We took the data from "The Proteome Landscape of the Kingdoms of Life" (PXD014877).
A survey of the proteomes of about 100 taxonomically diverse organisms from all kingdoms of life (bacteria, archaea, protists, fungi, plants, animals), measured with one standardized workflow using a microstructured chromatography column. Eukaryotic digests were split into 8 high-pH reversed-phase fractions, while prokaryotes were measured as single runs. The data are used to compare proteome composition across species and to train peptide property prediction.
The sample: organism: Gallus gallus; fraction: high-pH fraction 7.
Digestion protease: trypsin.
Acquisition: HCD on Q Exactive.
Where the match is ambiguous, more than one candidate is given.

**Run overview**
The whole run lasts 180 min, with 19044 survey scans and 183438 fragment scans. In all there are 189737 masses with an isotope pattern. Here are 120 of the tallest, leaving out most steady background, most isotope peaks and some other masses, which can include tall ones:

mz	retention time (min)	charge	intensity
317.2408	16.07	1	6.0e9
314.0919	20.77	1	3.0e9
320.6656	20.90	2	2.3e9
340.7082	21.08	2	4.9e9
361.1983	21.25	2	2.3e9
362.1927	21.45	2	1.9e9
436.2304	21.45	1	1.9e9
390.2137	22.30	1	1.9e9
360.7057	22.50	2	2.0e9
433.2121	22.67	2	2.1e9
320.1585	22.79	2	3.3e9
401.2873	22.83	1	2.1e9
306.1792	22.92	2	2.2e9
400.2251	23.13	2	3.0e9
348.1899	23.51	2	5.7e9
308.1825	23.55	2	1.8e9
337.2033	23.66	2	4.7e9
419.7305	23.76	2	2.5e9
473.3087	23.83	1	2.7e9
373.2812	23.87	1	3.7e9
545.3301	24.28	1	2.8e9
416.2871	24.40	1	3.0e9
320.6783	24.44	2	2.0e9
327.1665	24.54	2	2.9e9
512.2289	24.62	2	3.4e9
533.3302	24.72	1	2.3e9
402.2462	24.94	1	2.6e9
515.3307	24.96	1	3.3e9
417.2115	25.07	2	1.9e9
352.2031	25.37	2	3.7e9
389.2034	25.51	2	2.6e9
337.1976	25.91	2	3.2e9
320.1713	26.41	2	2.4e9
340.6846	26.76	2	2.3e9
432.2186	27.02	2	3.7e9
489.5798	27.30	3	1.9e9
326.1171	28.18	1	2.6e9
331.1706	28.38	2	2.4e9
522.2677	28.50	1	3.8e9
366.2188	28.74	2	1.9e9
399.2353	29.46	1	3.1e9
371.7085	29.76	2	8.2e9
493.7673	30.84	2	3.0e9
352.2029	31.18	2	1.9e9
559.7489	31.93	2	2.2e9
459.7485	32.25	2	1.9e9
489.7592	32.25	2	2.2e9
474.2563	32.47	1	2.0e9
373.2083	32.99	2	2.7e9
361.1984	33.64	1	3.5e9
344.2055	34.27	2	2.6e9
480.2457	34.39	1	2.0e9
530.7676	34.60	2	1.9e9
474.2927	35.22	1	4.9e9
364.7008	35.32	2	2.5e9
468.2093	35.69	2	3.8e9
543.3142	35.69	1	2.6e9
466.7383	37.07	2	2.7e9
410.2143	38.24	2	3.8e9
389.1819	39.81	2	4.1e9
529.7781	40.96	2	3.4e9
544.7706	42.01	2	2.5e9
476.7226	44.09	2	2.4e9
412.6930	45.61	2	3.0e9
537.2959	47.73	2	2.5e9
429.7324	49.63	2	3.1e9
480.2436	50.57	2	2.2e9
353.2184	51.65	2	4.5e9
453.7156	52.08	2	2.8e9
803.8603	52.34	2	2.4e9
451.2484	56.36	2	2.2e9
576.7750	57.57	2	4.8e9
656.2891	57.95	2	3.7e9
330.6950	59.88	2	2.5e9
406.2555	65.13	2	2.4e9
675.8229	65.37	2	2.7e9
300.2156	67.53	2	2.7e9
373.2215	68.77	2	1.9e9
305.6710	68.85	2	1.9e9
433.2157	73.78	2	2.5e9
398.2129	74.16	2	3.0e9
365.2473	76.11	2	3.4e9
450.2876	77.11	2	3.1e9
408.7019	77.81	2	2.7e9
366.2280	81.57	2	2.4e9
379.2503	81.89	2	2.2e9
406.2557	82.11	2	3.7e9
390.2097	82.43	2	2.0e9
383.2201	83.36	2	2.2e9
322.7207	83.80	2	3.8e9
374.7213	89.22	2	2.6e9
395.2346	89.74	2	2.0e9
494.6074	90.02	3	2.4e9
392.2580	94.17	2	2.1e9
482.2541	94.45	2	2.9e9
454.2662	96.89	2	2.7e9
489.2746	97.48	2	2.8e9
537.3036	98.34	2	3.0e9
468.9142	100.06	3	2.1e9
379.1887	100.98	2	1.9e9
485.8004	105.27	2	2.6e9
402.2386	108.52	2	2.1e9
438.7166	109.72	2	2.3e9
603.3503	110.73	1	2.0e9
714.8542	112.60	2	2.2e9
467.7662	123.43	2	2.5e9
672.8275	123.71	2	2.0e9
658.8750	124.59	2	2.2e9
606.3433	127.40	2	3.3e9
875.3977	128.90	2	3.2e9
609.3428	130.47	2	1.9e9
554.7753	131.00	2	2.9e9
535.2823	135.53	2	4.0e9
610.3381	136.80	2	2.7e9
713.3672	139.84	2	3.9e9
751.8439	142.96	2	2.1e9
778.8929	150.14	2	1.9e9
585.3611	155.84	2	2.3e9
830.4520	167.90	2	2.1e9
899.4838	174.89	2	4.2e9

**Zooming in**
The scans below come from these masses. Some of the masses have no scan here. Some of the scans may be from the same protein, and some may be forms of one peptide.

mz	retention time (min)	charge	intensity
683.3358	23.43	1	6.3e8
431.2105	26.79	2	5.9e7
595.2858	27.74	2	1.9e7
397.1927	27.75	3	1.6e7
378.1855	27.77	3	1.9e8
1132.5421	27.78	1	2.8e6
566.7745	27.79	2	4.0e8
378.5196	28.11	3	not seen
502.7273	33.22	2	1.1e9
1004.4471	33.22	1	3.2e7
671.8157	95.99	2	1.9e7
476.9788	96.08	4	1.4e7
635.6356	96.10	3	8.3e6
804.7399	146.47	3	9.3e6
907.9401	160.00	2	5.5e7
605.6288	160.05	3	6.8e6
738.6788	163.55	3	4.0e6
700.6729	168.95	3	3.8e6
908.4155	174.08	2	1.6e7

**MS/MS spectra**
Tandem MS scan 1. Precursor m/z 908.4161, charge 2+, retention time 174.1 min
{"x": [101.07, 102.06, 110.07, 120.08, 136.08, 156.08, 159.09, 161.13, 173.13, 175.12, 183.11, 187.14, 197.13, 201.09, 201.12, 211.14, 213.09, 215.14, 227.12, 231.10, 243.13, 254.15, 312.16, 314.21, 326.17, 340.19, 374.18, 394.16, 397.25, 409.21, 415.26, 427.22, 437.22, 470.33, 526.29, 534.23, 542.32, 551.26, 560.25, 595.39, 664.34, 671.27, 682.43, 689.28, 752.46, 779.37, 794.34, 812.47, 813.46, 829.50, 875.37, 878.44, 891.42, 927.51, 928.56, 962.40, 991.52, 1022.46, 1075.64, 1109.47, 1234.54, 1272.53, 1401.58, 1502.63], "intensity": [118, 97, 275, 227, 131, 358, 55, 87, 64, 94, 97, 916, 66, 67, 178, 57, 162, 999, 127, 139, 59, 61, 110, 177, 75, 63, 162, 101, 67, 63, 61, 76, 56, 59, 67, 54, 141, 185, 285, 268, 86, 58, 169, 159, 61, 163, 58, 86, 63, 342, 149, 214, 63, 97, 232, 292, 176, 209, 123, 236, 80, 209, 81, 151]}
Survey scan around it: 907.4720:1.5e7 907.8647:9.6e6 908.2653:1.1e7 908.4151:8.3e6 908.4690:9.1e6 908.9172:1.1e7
Candidate: TLVTEYFSWEGEFAH
Estimated probability: 99%
Also possible: none
Protein: Eukaryotic translation elongation factor 1 gamma (A0A8V0X0T8)
Labelled peaks: y1 at 156.08 | y2 at 227.12 | y3 at 374.18 | y5 at 560.25 | y6 at 689.28 | y7 at 875.37 | y8 at 962.40 | y9 at 1109.47 | y10 at 1272.53 | y11 at 1401.58 | y12 at 1502.63 | b2 at 215.14 | b3 at 314.21 | b4 at 415.26 | y6-18 at 671.27 | b2-18 at 197.13 | b4-18 at 397.25 | b5-18 at 526.29 | a2 at 187.14 | internal VT-28 at 173.13 | internal VT-18 at 183.11 | internal VT at 201.12 | internal TE-18 at 213.09 | internal TE at 231.10 | internal TEY at 394.16 | immonium E at 102.06 | immonium H at 110.07 | immonium F at 120.08 | immonium Y at 136.08 | immonium W at 159.09

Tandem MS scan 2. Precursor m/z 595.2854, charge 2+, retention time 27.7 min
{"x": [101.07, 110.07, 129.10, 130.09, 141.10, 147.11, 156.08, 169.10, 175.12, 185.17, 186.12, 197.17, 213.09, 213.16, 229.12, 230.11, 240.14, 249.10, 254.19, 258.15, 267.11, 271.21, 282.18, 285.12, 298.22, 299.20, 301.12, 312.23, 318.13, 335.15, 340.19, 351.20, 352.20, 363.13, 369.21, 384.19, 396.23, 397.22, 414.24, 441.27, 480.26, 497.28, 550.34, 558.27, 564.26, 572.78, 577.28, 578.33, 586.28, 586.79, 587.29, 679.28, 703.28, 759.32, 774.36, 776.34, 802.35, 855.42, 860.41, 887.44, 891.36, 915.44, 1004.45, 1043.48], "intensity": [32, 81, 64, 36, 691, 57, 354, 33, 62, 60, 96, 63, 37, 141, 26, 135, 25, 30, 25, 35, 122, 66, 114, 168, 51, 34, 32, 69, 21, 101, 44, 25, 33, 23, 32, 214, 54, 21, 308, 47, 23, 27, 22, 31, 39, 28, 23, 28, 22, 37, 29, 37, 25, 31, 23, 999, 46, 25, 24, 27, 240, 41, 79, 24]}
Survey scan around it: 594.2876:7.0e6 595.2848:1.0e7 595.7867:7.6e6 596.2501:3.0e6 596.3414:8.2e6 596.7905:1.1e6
Candidate: K[+57.0215]LDPGSAEC[+57.0215]R
Estimated probability: 85%
Also possible: [+57.0215]-KLDPGSAEC[+57.0215]R [5%]
The fragments leave the site open.
Protein: Eukaryotic translation elongation factor 1 gamma (A0A8V0X0T8)
Labelled peaks (first sequence): y1 at 175.12 | y2 at 335.15 | y6 at 679.28 | y7 at 776.34 | y8 at 891.36 | y9 at 1004.45 | b2 at 299.20 | b3 at 414.24 | b8 at 855.42 | y2-17 at 318.13 | y7-17 at 759.32 | b2-17 at 282.18 | b3-18 at 396.23 | a2 at 271.21 | parent-18(2+) at 586.28

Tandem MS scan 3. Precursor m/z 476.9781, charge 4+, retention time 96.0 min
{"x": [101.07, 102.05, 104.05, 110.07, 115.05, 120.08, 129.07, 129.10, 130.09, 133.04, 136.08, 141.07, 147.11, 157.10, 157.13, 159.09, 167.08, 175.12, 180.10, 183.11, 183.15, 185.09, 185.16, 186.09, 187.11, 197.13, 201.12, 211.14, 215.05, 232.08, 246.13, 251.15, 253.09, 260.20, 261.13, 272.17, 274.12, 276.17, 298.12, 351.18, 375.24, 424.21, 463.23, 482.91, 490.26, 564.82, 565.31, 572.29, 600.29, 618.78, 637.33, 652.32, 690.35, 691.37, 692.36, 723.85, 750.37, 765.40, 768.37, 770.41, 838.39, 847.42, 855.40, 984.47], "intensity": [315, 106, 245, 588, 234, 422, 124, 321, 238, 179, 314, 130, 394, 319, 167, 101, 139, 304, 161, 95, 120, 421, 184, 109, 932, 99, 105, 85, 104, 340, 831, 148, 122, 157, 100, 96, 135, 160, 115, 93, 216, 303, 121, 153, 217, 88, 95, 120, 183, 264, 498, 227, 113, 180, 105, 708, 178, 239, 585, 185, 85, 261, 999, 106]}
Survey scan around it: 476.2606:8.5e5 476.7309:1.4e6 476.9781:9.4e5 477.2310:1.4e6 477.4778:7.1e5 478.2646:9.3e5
Candidate: GGAC[+57.0215]IPLHDHPGMNGMLK
Estimated probability: 99%
Also possible: none
Protein: 2-aminoethanethiol dioxygenase (ADO, A0A8V0Y268)
Labelled peaks: y1 at 147.11 | y2 at 260.20 | y7 at 750.37 | y8 at 847.42 | y8(2+) at 424.21 | y11(2+) at 618.78 | y13(2+) at 723.85 | y13(3+) at 482.91 | b2 at 115.05 | b3 at 186.09 | y1-18 at 129.10 | y1-17 at 130.09 | internal PLHDH at 600.29 | immonium M at 104.05 | immonium H at 110.07 | immonium C(cam) at 133.04

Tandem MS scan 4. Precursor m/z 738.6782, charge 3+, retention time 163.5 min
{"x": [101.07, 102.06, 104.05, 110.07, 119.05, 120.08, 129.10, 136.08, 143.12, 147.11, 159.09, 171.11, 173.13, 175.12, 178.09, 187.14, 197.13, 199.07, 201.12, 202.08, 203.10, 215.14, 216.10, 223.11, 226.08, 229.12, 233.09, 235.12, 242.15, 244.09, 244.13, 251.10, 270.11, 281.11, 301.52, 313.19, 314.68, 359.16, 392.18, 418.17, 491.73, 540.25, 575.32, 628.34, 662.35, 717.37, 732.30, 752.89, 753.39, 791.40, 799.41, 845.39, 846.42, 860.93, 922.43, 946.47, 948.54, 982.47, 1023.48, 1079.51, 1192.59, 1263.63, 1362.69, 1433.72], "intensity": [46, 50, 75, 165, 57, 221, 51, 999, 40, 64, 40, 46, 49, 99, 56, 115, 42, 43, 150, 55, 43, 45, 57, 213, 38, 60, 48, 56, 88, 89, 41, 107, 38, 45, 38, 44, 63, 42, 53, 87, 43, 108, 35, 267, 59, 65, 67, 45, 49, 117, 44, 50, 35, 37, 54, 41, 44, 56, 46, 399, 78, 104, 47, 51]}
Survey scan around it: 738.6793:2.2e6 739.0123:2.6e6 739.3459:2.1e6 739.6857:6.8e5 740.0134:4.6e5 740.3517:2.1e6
Candidate: YSNEDTAAVALPHLWQHFD
Estimated probability: 99%
Also possible: none
Protein: Eukaryotic translation elongation factor 1 gamma (A0A8V0X0T8)
Labelled peaks: y2 at 281.11 | y3 at 418.17 | y5 at 732.30 | y6 at 845.39 | y7 at 982.47 | y7(2+) at 491.73 | y8 at 1079.51 | y8(2+) at 540.25 | y9 at 1192.59 | y10 at 1263.63 | y11 at 1362.69 | y12 at 1433.72 | y12(2+) at 717.37 | y13(2+) at 752.89 | y15(2+) at 860.93 | b2 at 251.10 | b2-18 at 233.09 | a2 at 223.11 | internal AV-28 at 143.12 | internal AV at 171.11 | internal SN at 202.08 | internal NE-28 at 216.10 | internal NE-18 at 226.08 | internal PH at 235.12 | internal AAV at 242.15 | internal NE at 244.09 | internal TAA at 244.13 | internal AAVA at 313.19 | internal DTAA at 359.16 | immonium Q at 101.07 | immonium E at 102.06 | immonium H at 110.07 | immonium F at 120.08 | immonium Y at 136.08 | immonium W at 159.09 | y13(2+) isotope at 753.39

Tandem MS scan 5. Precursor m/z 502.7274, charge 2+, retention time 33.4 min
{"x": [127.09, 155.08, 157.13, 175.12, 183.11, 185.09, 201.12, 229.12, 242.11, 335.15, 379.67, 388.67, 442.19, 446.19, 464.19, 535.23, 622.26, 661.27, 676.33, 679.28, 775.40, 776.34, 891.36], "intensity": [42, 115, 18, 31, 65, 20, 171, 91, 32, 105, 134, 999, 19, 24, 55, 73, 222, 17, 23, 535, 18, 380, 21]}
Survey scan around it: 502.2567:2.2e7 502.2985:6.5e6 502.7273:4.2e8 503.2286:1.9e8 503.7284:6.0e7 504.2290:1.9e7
Compared with scan 2, this peptide measures about 185.12 Da lighter. Shared peaks include that scan's y1, y2, y6, y7 and y8. Moved by the same mass: that scan's b3 to 229.12 (b2 here).
Candidate: LDPGSAEC[+57.0215]R
Estimated probability: 99%
Also possible: none
Protein: Eukaryotic translation elongation factor 1 gamma (A0A8V0X0T8)
Labelled peaks: y1 at 175.12 | y2 at 335.15 | y3 at 464.19 | y4 at 535.23 | y5 at 622.26 | y6 at 679.28 | y7 at 776.34 | y7(2+) at 388.67 | y8 at 891.36 | y8(2+) at 446.19 | b2 at 229.12 | y6-18 at 661.27 | y7-18(2+) at 379.67 | a2 at 201.12 | internal PG-28 at 127.09 | internal PG at 155.08 | internal PGS at 242.11 | internal PGSAE at 442.19

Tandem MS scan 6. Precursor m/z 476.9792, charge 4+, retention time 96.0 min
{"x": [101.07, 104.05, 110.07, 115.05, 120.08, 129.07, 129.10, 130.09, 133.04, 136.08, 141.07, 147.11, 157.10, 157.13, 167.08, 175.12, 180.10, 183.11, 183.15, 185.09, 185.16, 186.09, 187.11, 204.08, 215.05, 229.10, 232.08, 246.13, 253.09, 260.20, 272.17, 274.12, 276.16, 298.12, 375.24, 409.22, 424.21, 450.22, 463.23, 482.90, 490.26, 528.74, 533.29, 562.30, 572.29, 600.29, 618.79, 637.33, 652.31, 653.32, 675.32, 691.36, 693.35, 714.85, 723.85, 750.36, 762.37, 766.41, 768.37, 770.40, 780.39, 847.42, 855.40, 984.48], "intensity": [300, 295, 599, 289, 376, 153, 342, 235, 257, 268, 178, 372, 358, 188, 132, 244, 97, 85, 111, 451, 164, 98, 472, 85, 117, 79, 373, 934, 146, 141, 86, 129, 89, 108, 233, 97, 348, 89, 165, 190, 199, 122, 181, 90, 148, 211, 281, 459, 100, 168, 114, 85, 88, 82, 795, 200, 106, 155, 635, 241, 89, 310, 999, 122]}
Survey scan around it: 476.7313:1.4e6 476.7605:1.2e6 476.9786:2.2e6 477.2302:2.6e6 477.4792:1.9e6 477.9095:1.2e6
The same precursor as scan 3 and at about the same time. Recurring here: scan 3's y1, y2, y7, y8, y8(2+), y11(2+), y13(2+) and y13(3+).
Candidate: GGAC[+57.0215]IPLHDHPGMNGMLK
Estimated probability: 99%
Also possible: none
Protein: 2-aminoethanethiol dioxygenase (ADO, A0A8V0Y268)
Labelled peaks: y1 at 147.11 | y2 at 260.20 | y5 at 562.30 | y6 at 693.35 | y7 at 750.36 | y8 at 847.42 | y8(2+) at 424.21 | y9 at 984.48 | y11(2+) at 618.79 | y12(2+) at 675.32 | y13(2+) at 723.85 | y13(3+) at 482.90 | y14(2+) at 780.39 | b2 at 115.05 | b3 at 186.09 | y1-18 at 129.10 | y1-17 at 130.09 | y13-18(2+) at 714.85 | internal PLHD at 463.23 | internal PLHDH at 600.29 | immonium M at 104.05 | immonium H at 110.07 | immonium C(cam) at 133.04

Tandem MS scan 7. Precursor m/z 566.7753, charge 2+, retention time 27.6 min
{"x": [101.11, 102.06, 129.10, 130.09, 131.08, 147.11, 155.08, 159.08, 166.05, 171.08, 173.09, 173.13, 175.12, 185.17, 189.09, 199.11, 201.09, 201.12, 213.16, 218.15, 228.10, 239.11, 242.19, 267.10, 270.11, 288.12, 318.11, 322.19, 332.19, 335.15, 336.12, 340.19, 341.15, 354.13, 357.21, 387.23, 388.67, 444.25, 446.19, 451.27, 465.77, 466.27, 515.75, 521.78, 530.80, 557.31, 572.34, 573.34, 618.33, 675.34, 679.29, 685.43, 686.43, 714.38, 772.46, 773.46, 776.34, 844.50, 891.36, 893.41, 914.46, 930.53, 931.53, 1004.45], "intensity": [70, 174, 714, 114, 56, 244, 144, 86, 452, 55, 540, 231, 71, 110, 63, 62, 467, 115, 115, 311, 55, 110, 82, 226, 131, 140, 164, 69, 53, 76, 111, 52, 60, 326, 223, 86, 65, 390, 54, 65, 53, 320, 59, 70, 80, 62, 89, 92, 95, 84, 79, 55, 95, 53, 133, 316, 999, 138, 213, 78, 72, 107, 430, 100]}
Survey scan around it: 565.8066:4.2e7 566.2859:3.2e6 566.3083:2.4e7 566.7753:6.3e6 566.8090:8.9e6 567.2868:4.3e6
Relative to scan 2, the neutral mass is about 57.02 Da lighter. Recurring here: that scan's y1, y2, y6, y7, y8 and y9. Shifted by that mass: that scan's b2 to 242.19, b3 to 357.21.
Candidate: KLDPGSAEC[+57.0215]R
Estimated probability: 99%
Also possible: none
Protein: Eukaryotic translation elongation factor 1 gamma (A0A8V0X0T8)
Labelled peaks: y1 at 175.12 | y2 at 335.15 | y6 at 679.29 | y7 at 776.34 | y7(2+) at 388.67 | y8 at 891.36 | y8(2+) at 446.19 | y9 at 1004.45 | b2 at 242.19 | b3 at 357.21 | b3-17 at 340.19 | a1 at 101.11 | immonium E at 102.06
Probable co-eluting peptide: AESASLKPEAK (2+, m/z 565.81): y1 at 147.11 | b2 at 201.09 | y2 at 218.15 | b3 at 288.12 | y4 at 444.25 | y5 at 572.34 | y6 at 685.43 | y7 at 772.46

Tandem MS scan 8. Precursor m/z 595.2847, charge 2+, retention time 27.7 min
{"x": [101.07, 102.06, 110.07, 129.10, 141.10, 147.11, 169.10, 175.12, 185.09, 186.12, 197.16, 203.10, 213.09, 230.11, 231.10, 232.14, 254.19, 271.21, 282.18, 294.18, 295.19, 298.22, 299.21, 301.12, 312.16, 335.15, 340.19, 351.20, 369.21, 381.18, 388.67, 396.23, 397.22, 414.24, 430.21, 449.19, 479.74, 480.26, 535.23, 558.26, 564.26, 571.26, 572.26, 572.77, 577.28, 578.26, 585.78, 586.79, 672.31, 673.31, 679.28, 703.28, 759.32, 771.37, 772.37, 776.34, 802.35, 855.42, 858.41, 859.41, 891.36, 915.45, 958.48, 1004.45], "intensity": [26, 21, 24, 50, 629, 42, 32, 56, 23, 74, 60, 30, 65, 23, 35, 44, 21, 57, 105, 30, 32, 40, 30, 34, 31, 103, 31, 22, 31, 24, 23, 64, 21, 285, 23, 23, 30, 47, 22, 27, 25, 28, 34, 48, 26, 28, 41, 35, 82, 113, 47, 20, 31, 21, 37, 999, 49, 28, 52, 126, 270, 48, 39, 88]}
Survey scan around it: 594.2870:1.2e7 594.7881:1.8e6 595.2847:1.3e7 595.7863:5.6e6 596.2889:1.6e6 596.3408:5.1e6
The same precursor as scan 2 and at about the same time. Shared peaks include that scan's b3, b8, y1, y2, y6, y7, y8 and y9.
Candidate: K[+57.0215]LDPGSAEC[+57.0215]R
Estimated probability: 80%
Also possible: [+57.0215]-KLDPGSAEC[+57.0215]R [10%]
The fragments leave the site open.
Protein: Eukaryotic translation elongation factor 1 gamma (A0A8V0X0T8)
Labelled peaks (first sequence): y1 at 175.12 | y2 at 335.15 | y4 at 535.23 | y6 at 679.28 | y7 at 776.34 | y7(2+) at 388.67 | y8 at 891.36 | y9 at 1004.45 | b2 at 299.21 | b3 at 414.24 | b8 at 855.42 | y7-17 at 759.32 | b2-17 at 282.18 | b3-18 at 396.23 | a2 at 271.21 | internal DP-28 at 185.09 | internal DP at 213.09 | immonium E at 102.06

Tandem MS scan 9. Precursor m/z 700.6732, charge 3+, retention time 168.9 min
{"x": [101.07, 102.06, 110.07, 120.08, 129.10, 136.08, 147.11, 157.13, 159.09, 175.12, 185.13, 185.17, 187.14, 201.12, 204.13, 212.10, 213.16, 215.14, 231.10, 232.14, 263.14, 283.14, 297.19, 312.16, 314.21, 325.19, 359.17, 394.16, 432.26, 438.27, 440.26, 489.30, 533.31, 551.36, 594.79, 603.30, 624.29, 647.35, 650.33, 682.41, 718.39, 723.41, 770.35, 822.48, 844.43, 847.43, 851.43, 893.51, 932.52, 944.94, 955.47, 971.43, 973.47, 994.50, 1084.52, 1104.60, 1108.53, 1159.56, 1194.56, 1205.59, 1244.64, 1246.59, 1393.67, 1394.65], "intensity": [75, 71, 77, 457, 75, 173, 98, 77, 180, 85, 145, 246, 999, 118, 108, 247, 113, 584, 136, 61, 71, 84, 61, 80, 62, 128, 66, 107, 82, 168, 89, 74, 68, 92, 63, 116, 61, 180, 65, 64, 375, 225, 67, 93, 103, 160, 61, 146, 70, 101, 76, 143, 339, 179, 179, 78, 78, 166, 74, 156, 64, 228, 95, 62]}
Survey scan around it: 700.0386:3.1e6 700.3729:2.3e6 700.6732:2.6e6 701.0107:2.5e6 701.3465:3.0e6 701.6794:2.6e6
Relative to scan 1, this peptide measures about 284.18 Da heavier. Recurring here: scan 1's b2 and b3. Moved by the same mass: that scan's y1 to 440.26 (y4 here), y5 to 844.43 (y8 here), y6 to 973.47 (y9 here), y7 to 1159.56 (y10 here), y8 to 1246.59 (y11 here).
Candidate: TLVTEYFSWEGEFAHVGK
Estimated probability: 99%
Also possible: none
Protein: Eukaryotic translation elongation factor 1 gamma (A0A8V0X0T8)
Labelled peaks: y1 at 147.11 | y2 at 204.13 | y4 at 440.26 | y8 at 844.43 | y9 at 973.47 | y10 at 1159.56 | y11 at 1246.59 | y12 at 1393.67 | b2 at 215.14 | b3 at 314.21 | y1-18 at 129.10 | y9-18 at 955.47 | y13-17(2+) at 770.35 | a2 at 187.14 | internal LV-28 at 185.17 | internal VT at 201.12 | internal LV at 213.16 | internal TE at 231.10 | internal TEY at 394.16 | immonium E at 102.06 | immonium H at 110.07 | immonium F at 120.08 | immonium Y at 136.08 | immonium W at 159.09

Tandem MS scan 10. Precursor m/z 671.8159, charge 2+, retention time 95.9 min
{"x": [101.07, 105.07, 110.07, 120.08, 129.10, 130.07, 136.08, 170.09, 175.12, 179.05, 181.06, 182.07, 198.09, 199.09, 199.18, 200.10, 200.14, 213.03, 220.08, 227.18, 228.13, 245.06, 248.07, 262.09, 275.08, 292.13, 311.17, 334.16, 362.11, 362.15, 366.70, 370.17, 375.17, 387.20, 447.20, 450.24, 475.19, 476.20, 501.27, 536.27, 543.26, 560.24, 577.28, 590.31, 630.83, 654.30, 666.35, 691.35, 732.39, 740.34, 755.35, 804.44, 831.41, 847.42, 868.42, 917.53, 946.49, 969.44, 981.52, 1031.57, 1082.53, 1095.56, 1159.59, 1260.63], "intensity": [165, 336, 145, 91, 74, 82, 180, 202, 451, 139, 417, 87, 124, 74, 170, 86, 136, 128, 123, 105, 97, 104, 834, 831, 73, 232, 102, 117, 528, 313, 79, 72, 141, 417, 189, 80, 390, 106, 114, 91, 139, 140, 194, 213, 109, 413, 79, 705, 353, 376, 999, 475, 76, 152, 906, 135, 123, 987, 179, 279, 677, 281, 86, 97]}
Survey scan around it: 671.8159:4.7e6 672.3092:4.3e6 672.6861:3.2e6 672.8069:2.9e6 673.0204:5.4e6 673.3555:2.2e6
Candidate: SC[+57.0215]NLITGM[+15.9949]FQR
Estimated probability: 99%
Also possible: none
Protein: Eukaryotic translation elongation factor 1 gamma (A0A8V0X0T8) (or a close relative)
Labelled peaks: y1 at 175.12 | y3 at 450.24 | y5 at 654.30 | y6 at 755.35 | y8 at 981.52 | y9 at 1095.56 | b2 at 248.07 | b3 at 362.11 | b4 at 475.19 | y5-64 at 590.31 | y6-64 at 691.35 | y7-64 at 804.44 | y9-64 at 1031.57 | a2 at 220.08 | a4 at 447.20 | immonium Q at 101.07 | immonium F at 120.08

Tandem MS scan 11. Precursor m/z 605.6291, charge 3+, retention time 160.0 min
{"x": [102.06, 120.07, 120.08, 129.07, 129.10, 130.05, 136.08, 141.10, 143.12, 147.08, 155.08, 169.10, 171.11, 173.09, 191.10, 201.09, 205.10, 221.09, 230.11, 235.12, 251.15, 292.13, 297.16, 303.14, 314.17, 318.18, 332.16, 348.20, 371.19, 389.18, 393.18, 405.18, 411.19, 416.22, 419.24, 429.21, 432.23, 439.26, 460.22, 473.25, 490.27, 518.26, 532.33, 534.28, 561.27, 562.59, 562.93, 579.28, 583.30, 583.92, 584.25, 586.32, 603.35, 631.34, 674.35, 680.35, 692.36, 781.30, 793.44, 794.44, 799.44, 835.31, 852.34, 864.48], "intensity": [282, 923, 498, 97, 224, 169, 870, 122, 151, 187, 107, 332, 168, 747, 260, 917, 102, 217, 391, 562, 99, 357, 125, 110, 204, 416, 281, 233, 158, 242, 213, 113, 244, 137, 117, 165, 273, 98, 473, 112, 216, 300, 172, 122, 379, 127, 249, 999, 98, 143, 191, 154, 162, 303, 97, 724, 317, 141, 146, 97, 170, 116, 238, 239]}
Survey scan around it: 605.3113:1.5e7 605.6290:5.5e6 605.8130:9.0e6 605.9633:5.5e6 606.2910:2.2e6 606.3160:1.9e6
Compared with scan 4, this peptide measures about 399.15 Da lighter. Shifted by that mass: that scan's y8 to 680.35 (y5 here), y9 to 793.44 (y6 here), y10 to 864.48 (y7 here).
Candidate: YSNEDTAAVALPHLWQ
Estimated probability: 90%
Also possible: none
Protein: Eukaryotic translation elongation factor 1 gamma (A0A8V0X0T8)
Labelled peaks: y1 at 147.08 | y4 at 583.30 | y5 at 680.35 | y6 at 793.44 | y7 at 864.48 | b7 at 781.30 | b8 at 852.34 | y1-18 at 129.07 | y1-17 at 130.05 | y3-17 at 429.21 | y5-17(2+) at 332.16 | b8-17 at 835.31 | immonium E at 102.06 | immonium Y at 136.08

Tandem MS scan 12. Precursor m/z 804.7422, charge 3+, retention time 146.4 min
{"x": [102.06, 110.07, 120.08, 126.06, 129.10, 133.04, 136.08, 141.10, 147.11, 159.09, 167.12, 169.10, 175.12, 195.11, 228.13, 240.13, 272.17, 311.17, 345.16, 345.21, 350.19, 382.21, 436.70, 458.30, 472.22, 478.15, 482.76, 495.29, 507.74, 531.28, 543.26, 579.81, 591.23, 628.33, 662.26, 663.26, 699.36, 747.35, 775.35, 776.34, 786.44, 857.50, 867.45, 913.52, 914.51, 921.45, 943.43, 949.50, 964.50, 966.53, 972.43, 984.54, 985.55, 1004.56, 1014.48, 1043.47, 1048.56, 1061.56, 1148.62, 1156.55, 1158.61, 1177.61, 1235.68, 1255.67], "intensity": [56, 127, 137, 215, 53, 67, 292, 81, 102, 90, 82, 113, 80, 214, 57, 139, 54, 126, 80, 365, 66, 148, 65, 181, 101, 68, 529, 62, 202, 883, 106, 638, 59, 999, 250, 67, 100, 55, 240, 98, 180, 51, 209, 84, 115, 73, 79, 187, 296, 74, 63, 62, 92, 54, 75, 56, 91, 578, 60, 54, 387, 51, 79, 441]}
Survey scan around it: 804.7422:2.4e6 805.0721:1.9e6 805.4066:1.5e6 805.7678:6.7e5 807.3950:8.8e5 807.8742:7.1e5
Candidate: IAC[+57.0215]MDALPAAAAPPPPPAPGPC[+57.0215]LR picked at isotope +1
Estimated probability: 99%
Also possible: none
Protein: 2-aminoethanethiol dioxygenase (ADO, A0A8V0Y268)
Labelled peaks: y1 at 175.12 | y6 at 699.36 | y6(2+) at 350.19 | y8 at 867.45 | y9 at 964.50 | y9(2+) at 482.76 | y10 at 1061.56 | y10(2+) at 531.28 | y11 at 1158.61 | y11(2+) at 579.81 | y12 at 1255.67 | y12(2+) at 628.33 | b3 at 345.16 | b5 at 591.23 | b6 at 662.26 | b7 at 775.35 | b9 at 943.43 | b10 at 1014.48 | b12 at 1156.55 | b2-18 at 167.12 | a7 at 747.35 | internal PA-28 at 141.10 | internal PA at 169.10 | internal PP at 195.11 | internal PAA at 240.13 | internal PAAA at 311.17 | internal PAAAA at 382.21 | internal AC[+57.0215]MD at 478.15 | immonium C(cam) at 133.04

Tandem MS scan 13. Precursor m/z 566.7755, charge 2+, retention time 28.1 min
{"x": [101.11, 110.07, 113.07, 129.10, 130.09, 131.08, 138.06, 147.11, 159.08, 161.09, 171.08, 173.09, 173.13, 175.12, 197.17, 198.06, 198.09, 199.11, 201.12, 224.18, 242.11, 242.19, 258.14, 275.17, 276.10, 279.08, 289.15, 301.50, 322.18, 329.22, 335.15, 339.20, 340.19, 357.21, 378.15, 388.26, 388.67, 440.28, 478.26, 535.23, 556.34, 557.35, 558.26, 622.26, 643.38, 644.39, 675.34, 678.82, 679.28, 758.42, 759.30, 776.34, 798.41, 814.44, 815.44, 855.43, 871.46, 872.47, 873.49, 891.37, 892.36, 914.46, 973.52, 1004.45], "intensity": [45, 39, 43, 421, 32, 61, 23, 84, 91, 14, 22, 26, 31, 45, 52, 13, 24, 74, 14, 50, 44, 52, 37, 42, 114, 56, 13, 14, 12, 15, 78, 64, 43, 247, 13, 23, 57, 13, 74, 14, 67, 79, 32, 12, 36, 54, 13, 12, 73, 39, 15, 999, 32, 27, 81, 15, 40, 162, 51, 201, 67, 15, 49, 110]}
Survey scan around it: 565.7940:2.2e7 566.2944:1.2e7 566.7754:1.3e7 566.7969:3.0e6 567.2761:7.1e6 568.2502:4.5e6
The same precursor as scan 7. The peaks in common include that scan's b3, y1, y2, y6, y7, y7(2+), y8 and y9.
Candidate: KLDPGSAEC[+57.0215]R
Estimated probability: 99%
Also possible: none
Protein: Eukaryotic translation elongation factor 1 gamma (A0A8V0X0T8)
Labelled peaks: y1 at 175.12 | y2 at 335.15 | y4 at 535.23 | y5 at 622.26 | y6 at 679.28 | y7 at 776.34 | y7(2+) at 388.67 | y8 at 891.37 | y9 at 1004.45 | b2 at 242.19 | b3 at 357.21 | b8 at 798.41 | y7-17 at 759.30 | b2-18 at 224.18 | b3-18 at 339.20 | b3-17 at 340.19 | a1 at 101.11 | a3 at 329.22 | parent-17(2+) at 558.26 | internal SA-28 at 131.08 | internal SA at 159.08 | internal PGS at 242.11

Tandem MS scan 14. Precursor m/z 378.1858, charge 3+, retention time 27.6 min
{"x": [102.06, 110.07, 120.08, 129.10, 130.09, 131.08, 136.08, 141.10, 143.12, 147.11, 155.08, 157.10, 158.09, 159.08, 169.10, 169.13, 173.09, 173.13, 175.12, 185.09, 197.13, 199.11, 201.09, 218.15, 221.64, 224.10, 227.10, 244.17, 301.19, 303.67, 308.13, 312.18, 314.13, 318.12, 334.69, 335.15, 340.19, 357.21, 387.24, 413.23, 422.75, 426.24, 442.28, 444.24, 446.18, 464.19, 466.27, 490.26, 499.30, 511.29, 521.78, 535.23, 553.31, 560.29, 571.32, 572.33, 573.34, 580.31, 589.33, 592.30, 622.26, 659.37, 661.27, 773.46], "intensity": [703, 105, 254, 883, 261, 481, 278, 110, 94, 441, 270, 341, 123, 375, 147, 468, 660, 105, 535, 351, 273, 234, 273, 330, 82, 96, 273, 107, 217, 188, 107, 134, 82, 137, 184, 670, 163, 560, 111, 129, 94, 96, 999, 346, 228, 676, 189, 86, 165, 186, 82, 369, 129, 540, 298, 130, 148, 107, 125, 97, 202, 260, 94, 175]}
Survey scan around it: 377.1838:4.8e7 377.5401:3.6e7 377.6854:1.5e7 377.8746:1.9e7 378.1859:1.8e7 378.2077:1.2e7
The same neutral mass as scan 7, at another charge and at about the same time. Shared peaks include scan 7's b3, y1, y2 and y8(2+).
Candidate: KLDPGSAEC[+57.0215]R
Estimated probability: 99%
Also possible: none
Protein: Eukaryotic translation elongation factor 1 gamma (A0A8V0X0T8)
Labelled peaks: y1 at 175.12 | y2 at 335.15 | y3 at 464.19 | y4 at 535.23 | y5 at 622.26 | y8(2+) at 446.18 | b3 at 357.21 | b5 at 511.29 | y1-17 at 158.09 | y2-17 at 318.12 | y6-18 at 661.27 | b3-17 at 340.19 | b6-18 at 580.31 | immonium E at 102.06

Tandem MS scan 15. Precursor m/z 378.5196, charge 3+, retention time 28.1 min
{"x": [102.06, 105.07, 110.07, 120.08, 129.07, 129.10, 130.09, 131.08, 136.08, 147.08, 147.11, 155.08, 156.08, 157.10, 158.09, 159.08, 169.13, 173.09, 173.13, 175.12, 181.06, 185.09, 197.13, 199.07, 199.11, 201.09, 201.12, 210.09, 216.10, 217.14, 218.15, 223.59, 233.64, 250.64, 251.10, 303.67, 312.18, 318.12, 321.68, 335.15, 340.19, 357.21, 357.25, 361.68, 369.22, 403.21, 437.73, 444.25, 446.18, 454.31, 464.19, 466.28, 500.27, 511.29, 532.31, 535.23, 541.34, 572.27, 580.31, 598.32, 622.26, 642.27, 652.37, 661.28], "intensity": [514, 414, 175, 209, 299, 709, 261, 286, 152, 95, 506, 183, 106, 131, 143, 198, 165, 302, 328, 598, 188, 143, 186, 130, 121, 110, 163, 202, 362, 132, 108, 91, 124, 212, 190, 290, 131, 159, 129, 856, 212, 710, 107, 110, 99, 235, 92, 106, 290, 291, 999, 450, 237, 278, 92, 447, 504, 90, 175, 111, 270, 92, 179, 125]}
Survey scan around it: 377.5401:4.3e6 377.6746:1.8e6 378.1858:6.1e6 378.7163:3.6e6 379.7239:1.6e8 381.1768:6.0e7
Candidate: KLDPGSAEC[+57.0215]R picked at isotope +1
Estimated probability: 99%
Also possible: none
Protein: Eukaryotic translation elongation factor 1 gamma (A0A8V0X0T8)
Labelled peaks: y1 at 175.12 | y2 at 335.15 | y3 at 464.19 | y4 at 535.23 | y5 at 622.26 | y8(2+) at 446.18 | b3 at 357.21 | b5 at 511.29 | b6 at 598.32 | y1-17 at 158.09 | y2-17 at 318.12 | y3-18(2+) at 223.59 | y6-18 at 661.28 | b3-17 at 340.19 | b6-18 at 580.31 | internal GSA at 216.10 | immonium E at 102.06

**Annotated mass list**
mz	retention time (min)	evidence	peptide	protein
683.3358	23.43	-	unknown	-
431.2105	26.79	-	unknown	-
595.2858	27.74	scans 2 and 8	K[+57.0215]LDPGSAEC[+57.0215]R (site uncertain)	Eukaryotic translation elongation factor 1 gamma (A0A8V0X0T8)
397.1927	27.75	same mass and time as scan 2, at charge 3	K[+57.0215]LDPGSAEC[+57.0215]R (site uncertain)	Eukaryotic translation elongation factor 1 gamma (A0A8V0X0T8)
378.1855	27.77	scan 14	KLDPGSAEC[+57.0215]R	Eukaryotic translation elongation factor 1 gamma (A0A8V0X0T8)
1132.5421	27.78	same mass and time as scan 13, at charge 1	KLDPGSAEC[+57.0215]R	Eukaryotic translation elongation factor 1 gamma (A0A8V0X0T8)
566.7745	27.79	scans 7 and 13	KLDPGSAEC[+57.0215]R	Eukaryotic translation elongation factor 1 gamma (A0A8V0X0T8)
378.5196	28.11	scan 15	KLDPGSAEC[+57.0215]R picked at isotope +1	Eukaryotic translation elongation factor 1 gamma (A0A8V0X0T8)
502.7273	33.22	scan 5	LDPGSAEC[+57.0215]R	Eukaryotic translation elongation factor 1 gamma (A0A8V0X0T8)
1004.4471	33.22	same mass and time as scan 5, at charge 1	LDPGSAEC[+57.0215]R	Eukaryotic translation elongation factor 1 gamma (A0A8V0X0T8)
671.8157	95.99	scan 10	SC[+57.0215]NLITGM[+15.9949]FQR	Eukaryotic translation elongation factor 1 gamma (A0A8V0X0T8) (or a close relative)
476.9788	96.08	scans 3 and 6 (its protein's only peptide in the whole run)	GGAC[+57.0215]IPLHDHPGMNGMLK	ADO (rests on one peptide)
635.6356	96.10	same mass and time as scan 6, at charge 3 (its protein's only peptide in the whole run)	GGAC[+57.0215]IPLHDHPGMNGMLK	ADO (rests on one peptide)
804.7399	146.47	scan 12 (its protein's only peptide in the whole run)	IAC[+57.0215]MDALPAAAAPPPPPAPGPC[+57.0215]LR picked at isotope +1	ADO (rests on one peptide)
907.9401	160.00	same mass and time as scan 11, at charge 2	YSNEDTAAVALPHLWQ	Eukaryotic translation elongation factor 1 gamma (A0A8V0X0T8)
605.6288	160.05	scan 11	YSNEDTAAVALPHLWQ	Eukaryotic translation elongation factor 1 gamma (A0A8V0X0T8)
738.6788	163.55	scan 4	YSNEDTAAVALPHLWQHFD	Eukaryotic translation elongation factor 1 gamma (A0A8V0X0T8)
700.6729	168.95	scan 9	TLVTEYFSWEGEFAHVGK	Eukaryotic translation elongation factor 1 gamma (A0A8V0X0T8)
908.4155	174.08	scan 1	TLVTEYFSWEGEFAH	Eukaryotic translation elongation factor 1 gamma (A0A8V0X0T8)

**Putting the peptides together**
- Scans 1, 2, 4, 5, 7, 8, 9, 10, 11, 13, 14 and 15: 7 peptides of Eukaryotic translation elongation factor 1 gamma (A0A8V0X0T8). These scans cover residues 388-406, 429-439 and 492-519 of its 528 residues. 1 of the peptides could also come from a close relative.
- Scans 3, 6 and 12: 2 peptides of 2-aminoethanethiol dioxygenase (ADO, A0A8V0Y268). These scans cover residues 93-110 and 118-141 of its 240 residues.